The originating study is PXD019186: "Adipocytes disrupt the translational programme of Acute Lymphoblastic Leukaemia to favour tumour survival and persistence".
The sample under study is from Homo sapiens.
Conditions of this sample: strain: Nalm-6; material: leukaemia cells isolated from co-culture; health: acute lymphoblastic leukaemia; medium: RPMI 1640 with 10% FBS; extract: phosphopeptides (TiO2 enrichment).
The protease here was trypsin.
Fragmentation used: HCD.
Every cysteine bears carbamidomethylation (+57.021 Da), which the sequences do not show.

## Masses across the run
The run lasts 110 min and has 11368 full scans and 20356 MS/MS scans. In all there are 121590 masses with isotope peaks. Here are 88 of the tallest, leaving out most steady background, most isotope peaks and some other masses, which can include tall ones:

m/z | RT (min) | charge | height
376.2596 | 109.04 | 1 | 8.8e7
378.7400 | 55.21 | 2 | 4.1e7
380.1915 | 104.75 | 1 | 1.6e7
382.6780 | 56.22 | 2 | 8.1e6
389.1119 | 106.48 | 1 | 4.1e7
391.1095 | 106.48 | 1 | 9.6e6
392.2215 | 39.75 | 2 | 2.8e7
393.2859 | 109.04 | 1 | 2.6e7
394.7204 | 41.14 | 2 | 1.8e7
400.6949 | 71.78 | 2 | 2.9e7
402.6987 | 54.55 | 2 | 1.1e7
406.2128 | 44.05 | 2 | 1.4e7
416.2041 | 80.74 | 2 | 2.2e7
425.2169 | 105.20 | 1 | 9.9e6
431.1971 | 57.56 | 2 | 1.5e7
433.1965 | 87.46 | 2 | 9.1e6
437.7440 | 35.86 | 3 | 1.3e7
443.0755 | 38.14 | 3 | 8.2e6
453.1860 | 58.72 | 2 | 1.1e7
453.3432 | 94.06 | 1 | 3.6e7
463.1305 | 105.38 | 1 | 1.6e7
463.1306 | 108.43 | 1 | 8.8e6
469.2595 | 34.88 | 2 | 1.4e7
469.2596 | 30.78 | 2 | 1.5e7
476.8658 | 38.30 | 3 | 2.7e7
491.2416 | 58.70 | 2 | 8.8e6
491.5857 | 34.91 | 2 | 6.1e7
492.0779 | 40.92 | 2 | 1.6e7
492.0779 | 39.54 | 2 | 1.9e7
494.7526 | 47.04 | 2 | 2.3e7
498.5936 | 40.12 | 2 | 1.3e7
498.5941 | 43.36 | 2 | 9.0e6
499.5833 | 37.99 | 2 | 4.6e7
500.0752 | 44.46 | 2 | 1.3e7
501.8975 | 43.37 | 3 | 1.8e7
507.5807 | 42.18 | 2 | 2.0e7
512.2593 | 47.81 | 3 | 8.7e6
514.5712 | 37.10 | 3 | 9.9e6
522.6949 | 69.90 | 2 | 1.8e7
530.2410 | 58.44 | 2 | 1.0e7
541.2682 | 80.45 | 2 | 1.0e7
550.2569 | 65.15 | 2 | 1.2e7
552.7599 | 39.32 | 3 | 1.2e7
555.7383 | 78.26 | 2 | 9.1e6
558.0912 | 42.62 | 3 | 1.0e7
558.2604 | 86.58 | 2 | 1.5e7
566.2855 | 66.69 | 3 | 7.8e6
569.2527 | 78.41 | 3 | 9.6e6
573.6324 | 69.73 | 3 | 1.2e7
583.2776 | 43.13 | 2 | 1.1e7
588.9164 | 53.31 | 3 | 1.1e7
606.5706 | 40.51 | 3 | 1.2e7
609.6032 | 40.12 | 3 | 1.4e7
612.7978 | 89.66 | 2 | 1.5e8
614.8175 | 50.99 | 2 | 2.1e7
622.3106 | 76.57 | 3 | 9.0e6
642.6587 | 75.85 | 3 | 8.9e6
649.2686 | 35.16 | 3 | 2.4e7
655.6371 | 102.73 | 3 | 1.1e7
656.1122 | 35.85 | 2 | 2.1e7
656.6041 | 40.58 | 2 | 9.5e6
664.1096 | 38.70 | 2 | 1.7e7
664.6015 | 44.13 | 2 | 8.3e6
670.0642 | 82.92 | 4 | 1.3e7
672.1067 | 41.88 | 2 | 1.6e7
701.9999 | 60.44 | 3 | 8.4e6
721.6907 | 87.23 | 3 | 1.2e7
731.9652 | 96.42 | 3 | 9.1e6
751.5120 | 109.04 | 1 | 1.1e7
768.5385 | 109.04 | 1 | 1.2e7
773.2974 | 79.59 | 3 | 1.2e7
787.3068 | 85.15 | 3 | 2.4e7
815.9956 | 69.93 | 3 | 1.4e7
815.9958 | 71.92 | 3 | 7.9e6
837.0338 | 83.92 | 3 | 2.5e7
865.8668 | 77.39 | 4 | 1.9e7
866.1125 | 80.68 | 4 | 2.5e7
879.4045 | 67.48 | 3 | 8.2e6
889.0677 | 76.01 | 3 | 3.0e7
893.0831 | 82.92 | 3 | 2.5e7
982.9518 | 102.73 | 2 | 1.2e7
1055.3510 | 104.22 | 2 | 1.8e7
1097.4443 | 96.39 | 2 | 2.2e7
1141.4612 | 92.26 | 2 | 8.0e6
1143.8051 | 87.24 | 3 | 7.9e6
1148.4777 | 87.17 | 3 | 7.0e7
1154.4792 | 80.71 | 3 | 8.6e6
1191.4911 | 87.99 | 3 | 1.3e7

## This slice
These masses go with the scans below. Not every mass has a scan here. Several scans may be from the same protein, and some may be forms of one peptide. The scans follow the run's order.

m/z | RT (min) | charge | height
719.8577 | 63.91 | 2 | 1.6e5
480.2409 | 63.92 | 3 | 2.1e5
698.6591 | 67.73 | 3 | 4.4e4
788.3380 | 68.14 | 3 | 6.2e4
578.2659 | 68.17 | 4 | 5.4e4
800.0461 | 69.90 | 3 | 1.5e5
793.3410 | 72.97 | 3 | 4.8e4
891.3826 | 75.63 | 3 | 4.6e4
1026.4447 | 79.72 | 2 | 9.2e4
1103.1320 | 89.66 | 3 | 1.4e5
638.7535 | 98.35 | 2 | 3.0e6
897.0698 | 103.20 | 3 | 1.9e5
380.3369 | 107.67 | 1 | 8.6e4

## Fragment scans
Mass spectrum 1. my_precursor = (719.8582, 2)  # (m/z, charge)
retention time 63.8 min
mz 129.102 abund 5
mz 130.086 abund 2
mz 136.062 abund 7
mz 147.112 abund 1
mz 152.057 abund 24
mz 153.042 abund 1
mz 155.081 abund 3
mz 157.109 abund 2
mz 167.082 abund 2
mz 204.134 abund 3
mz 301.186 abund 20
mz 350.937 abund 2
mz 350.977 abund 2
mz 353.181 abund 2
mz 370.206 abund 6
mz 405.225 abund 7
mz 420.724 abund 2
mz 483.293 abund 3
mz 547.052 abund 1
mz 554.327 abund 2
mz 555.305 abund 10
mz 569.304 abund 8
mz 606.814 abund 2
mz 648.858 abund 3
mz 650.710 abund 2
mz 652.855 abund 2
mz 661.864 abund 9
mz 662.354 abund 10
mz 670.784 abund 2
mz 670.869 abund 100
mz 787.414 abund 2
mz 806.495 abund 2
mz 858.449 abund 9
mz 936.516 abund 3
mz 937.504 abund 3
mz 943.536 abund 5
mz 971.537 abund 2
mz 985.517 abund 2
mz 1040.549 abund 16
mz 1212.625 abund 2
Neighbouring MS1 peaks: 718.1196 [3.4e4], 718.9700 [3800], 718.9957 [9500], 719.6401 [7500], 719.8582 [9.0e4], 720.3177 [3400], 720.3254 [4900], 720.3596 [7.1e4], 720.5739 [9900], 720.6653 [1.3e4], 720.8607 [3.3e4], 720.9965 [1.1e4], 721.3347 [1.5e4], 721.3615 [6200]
Peptide matches:
#1 RFTPPSTALS(ph)PGK (prob. 99%)
Source protein: Runt-related transcription factor 1 (RUNX1, Q01196)
Assigned peaks: y1-H2O at 129.102 | y1-NH3 at 130.086 | y1 at 147.112 | internal PG at 155.081 | y2 at 204.134 | y3 at 301.186 | y4-H3PO4 at 370.206 | b3 at 405.225 | b8-H2O++ at 420.724 | y5-H3PO4 at 483.293 | y6-H3PO4 at 554.327 | b11-H3PO4++ at 569.304 | p-H3PO4++ at 670.869 | b7 at 787.414 | b8 at 858.449 | y10-H3PO4 at 936.516 | a9 at 943.536 | b9 at 971.537 | b10-H3PO4 at 1040.549

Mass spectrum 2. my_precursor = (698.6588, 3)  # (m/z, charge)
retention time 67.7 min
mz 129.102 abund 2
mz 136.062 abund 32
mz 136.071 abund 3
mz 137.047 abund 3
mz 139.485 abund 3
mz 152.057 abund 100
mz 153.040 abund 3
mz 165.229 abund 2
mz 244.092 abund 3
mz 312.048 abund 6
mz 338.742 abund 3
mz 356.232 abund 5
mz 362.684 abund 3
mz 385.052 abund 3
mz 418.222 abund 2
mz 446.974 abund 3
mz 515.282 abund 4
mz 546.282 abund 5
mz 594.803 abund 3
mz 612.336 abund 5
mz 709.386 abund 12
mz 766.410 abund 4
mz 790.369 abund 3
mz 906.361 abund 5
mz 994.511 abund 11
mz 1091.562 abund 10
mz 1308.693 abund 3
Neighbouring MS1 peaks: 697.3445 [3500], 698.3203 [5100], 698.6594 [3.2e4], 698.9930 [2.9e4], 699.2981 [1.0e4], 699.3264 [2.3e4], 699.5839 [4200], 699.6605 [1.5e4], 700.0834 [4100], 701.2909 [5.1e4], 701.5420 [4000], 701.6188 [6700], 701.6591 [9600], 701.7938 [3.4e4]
Peptide matches:
#1 VPASETS(ph)PGPPPMGPPPPSSK (prob. 70%)
#2 VPASET(ph)SPGPPPMGPPPPSSK (prob. 10%)
#3 VPAS(ph)ETSPGPPPMGPPPPSSK (prob. 10%)
These differ only in where the modification sits.
Source protein: Steroid receptor RNA activator 1 (SRA1, Q9HD15)
Assigned peaks (best match): y1-H2O at 129.102 | y5 at 515.282 | y11++ at 546.282 | y12++ at 594.803 | y6 at 612.336 | y7 at 709.386 | y8 at 766.410 | b9 at 906.361 | y10 at 994.511 | y11 at 1091.562

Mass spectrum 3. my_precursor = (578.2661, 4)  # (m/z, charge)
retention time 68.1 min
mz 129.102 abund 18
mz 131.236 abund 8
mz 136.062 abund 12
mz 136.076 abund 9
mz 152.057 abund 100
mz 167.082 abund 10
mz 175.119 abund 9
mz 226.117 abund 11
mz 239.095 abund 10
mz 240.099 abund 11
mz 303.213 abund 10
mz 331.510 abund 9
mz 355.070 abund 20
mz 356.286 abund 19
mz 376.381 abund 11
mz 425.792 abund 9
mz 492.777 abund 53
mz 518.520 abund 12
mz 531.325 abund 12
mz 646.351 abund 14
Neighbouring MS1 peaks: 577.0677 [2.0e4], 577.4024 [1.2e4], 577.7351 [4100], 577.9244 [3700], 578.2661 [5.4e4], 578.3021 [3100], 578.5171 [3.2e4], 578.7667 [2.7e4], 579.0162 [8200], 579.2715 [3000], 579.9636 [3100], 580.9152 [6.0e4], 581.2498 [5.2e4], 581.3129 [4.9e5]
Peptide matches:
#1 TS(ph)PLKDNPS(ph)PEPQLDDIKR (prob. 75%)
#2 T(ph)SPLKDNPS(ph)PEPQLDDIKR (prob. 10%)
#3 T(ph)S(ph)PLKDNPSPEPQLDDIKR (prob. 5%)
These differ only in where the modification sits.
Source protein: ELL-associated factor 1 (EAF1, Q96JC9)
Assigned peaks (best match): y1 at 175.119 | y2 at 303.213 | y8++ at 492.777 | y4 at 531.325 | y5 at 646.351

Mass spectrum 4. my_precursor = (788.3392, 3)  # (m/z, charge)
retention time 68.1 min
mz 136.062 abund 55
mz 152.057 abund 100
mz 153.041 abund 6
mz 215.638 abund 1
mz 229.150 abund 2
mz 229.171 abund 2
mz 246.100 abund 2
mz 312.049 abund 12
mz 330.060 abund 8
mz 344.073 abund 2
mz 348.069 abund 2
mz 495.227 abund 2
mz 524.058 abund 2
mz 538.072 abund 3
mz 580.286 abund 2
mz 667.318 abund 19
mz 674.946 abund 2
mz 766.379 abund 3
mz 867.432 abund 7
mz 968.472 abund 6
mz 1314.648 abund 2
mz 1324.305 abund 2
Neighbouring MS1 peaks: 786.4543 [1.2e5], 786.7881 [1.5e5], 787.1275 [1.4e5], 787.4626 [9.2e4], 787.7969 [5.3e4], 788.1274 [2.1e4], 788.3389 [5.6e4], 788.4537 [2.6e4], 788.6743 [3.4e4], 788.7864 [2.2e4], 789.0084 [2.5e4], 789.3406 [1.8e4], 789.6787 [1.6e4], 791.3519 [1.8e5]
Peptide matches:
#1 QIDSS(ph)PVGGETDETTVSQNYR (prob. 65%)
#2 QIDS(ph)SPVGGETDETTVSQNYR (prob. 15%)
#3 QIDSSPVGGET(ph)DETTVSQNYR (prob. 5%)
These differ only in where the modification sits.
Source protein: Protein transport protein Sec16A (SEC16A, O15027)
Assigned peaks (best match): y4 at 580.286 | y5 at 667.318 | y6 at 766.379 | y7 at 867.432 | y8 at 968.472

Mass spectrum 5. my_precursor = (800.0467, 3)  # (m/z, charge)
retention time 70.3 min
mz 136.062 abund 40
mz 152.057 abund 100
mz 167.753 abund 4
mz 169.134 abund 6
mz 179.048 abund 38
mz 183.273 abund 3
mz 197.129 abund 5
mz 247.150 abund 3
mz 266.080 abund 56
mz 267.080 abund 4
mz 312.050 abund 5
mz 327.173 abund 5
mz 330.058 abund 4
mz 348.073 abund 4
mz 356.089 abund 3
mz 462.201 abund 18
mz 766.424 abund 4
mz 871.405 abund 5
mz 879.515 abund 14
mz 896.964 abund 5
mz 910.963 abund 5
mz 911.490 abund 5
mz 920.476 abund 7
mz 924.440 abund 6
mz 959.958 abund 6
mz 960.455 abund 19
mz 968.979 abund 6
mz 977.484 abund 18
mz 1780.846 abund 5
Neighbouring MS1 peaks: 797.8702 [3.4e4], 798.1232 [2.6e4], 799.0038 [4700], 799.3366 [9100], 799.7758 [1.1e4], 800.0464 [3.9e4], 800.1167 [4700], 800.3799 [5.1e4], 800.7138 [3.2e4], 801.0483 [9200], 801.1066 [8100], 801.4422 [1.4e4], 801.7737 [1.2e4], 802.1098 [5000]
Peptide matches: unknown

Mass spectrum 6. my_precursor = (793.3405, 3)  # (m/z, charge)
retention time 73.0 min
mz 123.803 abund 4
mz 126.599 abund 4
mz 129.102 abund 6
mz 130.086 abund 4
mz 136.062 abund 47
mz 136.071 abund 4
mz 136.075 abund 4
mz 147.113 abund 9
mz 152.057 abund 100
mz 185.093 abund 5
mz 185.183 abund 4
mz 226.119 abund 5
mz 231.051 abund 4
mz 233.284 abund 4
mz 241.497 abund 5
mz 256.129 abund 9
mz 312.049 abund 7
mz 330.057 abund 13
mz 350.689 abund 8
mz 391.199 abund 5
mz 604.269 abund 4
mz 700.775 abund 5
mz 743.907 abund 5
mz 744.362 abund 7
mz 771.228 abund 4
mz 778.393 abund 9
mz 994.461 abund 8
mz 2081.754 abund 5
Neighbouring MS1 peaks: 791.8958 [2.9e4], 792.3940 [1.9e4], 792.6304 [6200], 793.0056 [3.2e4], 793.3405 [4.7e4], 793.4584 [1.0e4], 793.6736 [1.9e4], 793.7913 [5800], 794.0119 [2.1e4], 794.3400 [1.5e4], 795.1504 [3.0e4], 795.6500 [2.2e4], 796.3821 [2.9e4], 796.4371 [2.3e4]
Peptide matches:
#1 SPAYT(ph)PQNLDSESESGSSIAEK via the M+1 peak (prob. 35%)
#2 SPAYTPQNLDS(ph)ESESGSSIAEK via the M+1 peak (prob. 10%)
#3 SPAY(ph)TPQNLDSESESGSSIAEK via the M+1 peak (prob. 10%)
#4 other (prob. 45%)
These differ only in where the modification sits.
Source protein: Mediator of RNA polymerase II transcription subunit 1 (MED1, Q15648), if the peptide is right
Assigned peaks (best match): y1-H2O at 129.102 | y1-NH3 at 130.086 | Imm-Y at 136.075 | y1 at 147.113 | b2 at 185.093 | b3 at 256.129 | y8 at 778.393 | y10 at 994.461

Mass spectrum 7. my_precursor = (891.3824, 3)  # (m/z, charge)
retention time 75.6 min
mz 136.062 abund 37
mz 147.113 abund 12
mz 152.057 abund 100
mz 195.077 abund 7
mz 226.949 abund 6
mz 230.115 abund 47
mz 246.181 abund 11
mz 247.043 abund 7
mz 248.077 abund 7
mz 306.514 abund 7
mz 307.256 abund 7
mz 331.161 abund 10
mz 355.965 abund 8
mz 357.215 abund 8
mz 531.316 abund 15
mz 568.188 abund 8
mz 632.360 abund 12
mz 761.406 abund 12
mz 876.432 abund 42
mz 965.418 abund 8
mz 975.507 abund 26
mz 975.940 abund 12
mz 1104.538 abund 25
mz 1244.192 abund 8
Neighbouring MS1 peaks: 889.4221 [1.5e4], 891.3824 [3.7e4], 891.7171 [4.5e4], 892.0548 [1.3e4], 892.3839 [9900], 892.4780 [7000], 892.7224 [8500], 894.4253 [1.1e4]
Peptide matches:
#1 TQTPTVQEES(ph)EEEEVDETGVEVK (prob. 40%)
#2 TQTPT(ph)VQEESEEEEVDETGVEVK (prob. 35%)
#3 TQT(ph)PTVQEESEEEEVDETGVEVK (prob. 10%)
These differ only in where the modification sits.
Source protein: Nascent polypeptide-associated complex subunit alpha (NACA, Q13765) (or a close relative)
Assigned peaks (best match): y1 at 147.113 | b2 at 230.115 | y2 at 246.181 | b3 at 331.161 | y3-H2O at 357.215 | y5 at 531.316 | y6 at 632.360 | y7 at 761.406 | y8 at 876.432 | y9 at 975.507 | y10 at 1104.538

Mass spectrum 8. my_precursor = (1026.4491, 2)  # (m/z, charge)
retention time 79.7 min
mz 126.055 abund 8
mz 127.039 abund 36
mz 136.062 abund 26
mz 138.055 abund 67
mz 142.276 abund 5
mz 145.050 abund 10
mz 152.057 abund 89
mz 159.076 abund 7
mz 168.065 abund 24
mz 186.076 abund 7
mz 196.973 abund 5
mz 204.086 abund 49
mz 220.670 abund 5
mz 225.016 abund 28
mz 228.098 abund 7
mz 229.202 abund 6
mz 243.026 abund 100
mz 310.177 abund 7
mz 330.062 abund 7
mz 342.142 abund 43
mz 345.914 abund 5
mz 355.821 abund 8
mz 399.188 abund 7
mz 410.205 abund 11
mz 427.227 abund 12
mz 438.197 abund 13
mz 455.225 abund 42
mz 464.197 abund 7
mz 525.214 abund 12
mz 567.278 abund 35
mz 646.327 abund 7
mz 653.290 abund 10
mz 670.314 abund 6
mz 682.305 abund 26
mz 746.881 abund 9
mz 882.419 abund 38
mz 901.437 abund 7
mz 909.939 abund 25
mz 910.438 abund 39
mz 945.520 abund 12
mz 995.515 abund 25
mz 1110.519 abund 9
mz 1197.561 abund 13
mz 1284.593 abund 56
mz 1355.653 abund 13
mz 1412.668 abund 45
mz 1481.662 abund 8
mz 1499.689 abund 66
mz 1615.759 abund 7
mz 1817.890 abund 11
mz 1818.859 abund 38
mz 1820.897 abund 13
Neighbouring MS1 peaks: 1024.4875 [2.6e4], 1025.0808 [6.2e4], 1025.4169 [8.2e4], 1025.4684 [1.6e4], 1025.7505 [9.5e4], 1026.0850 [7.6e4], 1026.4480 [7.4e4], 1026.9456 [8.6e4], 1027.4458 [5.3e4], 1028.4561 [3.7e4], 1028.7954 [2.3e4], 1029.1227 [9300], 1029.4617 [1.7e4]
Peptide matches:
#1 TGS(ph)NISGASSDISLDEQYK (prob. 75%)
#2 T(ph)GSNISGASSDISLDEQYK (prob. 15%)
These differ only in where the modification sits.
Source protein: Oxysterol-binding protein 1 (OSBP, P22059)
Assigned peaks (best match): b2 at 159.076 | b3-H3PO4 at 228.098 | y2 at 310.177 | b4-H3PO4 at 342.142 | b5-H3PO4 at 455.225 | y4 at 567.278 | b8-H3PO4 at 670.314 | y5 at 682.305 | y7 at 882.419 | y8 at 995.515 | y9 at 1110.519 | y10 at 1197.561 | y11 at 1284.593 | y12 at 1355.653 | y13 at 1412.668 | y14-H2O at 1481.662 | y14 at 1499.689

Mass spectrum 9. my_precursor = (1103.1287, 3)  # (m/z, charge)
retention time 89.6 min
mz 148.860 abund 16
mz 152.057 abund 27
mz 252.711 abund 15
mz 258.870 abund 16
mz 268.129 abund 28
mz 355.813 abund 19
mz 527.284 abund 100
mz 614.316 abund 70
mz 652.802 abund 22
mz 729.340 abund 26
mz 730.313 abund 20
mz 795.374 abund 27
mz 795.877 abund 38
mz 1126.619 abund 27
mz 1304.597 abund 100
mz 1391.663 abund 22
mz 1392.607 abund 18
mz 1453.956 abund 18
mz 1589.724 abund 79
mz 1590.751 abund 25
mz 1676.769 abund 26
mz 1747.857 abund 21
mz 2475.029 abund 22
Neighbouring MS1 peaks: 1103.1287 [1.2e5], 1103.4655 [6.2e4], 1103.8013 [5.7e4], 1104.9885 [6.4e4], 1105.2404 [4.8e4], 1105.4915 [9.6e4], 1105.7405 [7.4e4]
Peptide matches:
#1 ALS(ph)EEM(ox)ADTLEEGSASPTSPDYSLDSPGPEK via the M+1 peak (prob. 40%)
#2 ALSEEM(ox)ADT(ph)LEEGSASPTSPDYSLDSPGPEK via the M+1 peak (prob. 5%)
#3 ALSEEM(ox)ADTLEEGS(ph)ASPTSPDYSLDSPGPEK via the M+1 peak (prob. 5%)
#4 other (prob. 50%)
These differ only in where the modification sits.
Source protein: SAM and SH3 domain-containing protein 3 (SASH3, O75995), if the peptide is right
Assigned peaks (best match): y5 at 527.284 | y6 at 614.316 | y12++ at 652.802 | y7 at 729.340 | b7-H3PO4 at 730.313 | y15++ at 795.374 | y15++ isotope at 795.877 | y12 at 1304.597 | y15 at 1589.724 | y16 at 1676.769

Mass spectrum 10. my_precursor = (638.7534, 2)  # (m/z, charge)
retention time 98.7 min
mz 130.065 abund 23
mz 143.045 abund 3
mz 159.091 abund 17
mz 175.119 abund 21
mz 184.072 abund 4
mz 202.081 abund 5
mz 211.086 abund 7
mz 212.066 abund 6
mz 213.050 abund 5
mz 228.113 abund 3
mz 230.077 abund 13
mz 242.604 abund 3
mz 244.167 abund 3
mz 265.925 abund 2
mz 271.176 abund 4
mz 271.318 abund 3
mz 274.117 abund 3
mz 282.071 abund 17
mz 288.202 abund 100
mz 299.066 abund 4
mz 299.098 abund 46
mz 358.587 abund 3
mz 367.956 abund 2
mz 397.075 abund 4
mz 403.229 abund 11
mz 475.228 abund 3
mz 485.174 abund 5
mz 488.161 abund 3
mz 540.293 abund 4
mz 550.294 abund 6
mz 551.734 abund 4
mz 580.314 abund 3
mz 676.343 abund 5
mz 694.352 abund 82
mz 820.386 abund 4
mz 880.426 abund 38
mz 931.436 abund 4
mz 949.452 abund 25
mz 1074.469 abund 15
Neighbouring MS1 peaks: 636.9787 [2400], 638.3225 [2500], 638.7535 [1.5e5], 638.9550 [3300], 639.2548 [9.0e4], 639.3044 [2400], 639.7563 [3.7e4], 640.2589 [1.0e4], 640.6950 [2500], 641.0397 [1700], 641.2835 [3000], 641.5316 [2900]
Peptide matches:
#1 NDS(ph)WGSFDLR (prob. 99%)
Source protein: FMR1-interacting protein NUFIP2 (NUFIP2, Q7Z417)
Assigned peaks: Imm-W at 159.091 | y1 at 175.119 | a2 at 202.081 | b2-H2O at 212.066 | b2-NH3 at 213.050 | b2 at 230.077 | y2-NH3 at 271.176 | y2 at 288.202 | b3-H3PO4 at 299.098 | b3 at 397.075 | y3 at 403.229 | y8-H3PO4++ at 475.228 | b4-H3PO4 at 485.174 | y4 at 550.294 | y6-H2O at 676.343 | y6 at 694.352 | y7 at 880.426 | y8-H3PO4 at 949.452

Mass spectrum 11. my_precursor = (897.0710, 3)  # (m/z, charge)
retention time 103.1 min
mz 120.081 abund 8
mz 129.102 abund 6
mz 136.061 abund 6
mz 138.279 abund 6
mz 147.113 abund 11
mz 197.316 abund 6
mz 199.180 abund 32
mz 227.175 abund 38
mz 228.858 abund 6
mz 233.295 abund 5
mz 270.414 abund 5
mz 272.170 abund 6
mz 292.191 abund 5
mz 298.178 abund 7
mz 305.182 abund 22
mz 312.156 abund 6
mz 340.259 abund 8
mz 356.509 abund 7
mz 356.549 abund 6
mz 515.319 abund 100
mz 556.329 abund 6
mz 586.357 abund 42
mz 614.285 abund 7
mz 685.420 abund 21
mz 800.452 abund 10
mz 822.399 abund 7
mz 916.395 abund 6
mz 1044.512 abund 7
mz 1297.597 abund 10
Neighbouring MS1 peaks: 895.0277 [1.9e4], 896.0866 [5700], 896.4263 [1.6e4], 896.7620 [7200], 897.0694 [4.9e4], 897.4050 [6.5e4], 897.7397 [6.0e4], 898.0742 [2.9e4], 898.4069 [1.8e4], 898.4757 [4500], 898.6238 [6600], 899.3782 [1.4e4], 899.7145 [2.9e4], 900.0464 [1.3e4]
Peptide matches:
#1 LILTDSGSAPTFCS(ph)DDEDVAPLSAK (prob. 35%)
#2 LILTDSGS(ph)APTFCSDDEDVAPLSAK (prob. 25%)
#3 LILTDSGSAPT(ph)FCSDDEDVAPLSAK (prob. 15%)
#4 LILTDS(ph)GSAPTFCSDDEDVAPLSAK (prob. 15%)
#5 other (prob. 10%)
These differ only in where the modification sits.
Source protein: Protein FAM193A (FAM193A, P78312)
Assigned peaks (best match): Imm-F at 120.081 | y1-H2O at 129.102 | y1 at 147.113 | a2 at 199.180 | b2 at 227.175 | internal PLS at 298.178 | y3 at 305.182 | b3 at 340.259 | y5 at 515.319 | b5 at 556.329 | y6 at 586.357 | y7 at 685.420 | y8 at 800.452 | y10 at 1044.512

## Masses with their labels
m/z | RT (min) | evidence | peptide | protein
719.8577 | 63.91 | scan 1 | RFTPPSTALS(ph)PGK | RUNX1
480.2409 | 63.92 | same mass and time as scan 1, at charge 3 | RFTPPSTALS(ph)PGK | RUNX1
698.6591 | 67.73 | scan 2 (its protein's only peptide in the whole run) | VPASETS(ph)PGPPPMGPPPPSSK (site uncertain) | SRA1 (rests on one peptide)
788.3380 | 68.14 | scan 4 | QIDSS(ph)PVGGETDETTVSQNYR (site uncertain) | SEC16A
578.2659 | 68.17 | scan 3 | TS(ph)PLKDNPS(ph)PEPQLDDIKR (site uncertain) | EAF1
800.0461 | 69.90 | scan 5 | no label | -
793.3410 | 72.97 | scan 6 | SPAYT(ph)PQNLDSESESGSSIAEK via the M+1 peak (only a guess) | MED1, if the peptide is right
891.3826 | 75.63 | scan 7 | TQTPTVQEES(ph)EEEEVDETGVEVK (site uncertain) | NACA (or a close relative)
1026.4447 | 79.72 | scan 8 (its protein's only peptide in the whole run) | TGS(ph)NISGASSDISLDEQYK (site uncertain) | OSBP (rests on one peptide)
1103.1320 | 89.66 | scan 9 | ALS(ph)EEM(ox)ADTLEEGSASPTSPDYSLDSPGPEK via the M+1 peak (only a guess) | SASH3, if the peptide is right
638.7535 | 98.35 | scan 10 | NDS(ph)WGSFDLR | NUFIP2
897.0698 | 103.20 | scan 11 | LILTDSGSAPTFCS(ph)DDEDVAPLSAK (site uncertain) | FAM193A
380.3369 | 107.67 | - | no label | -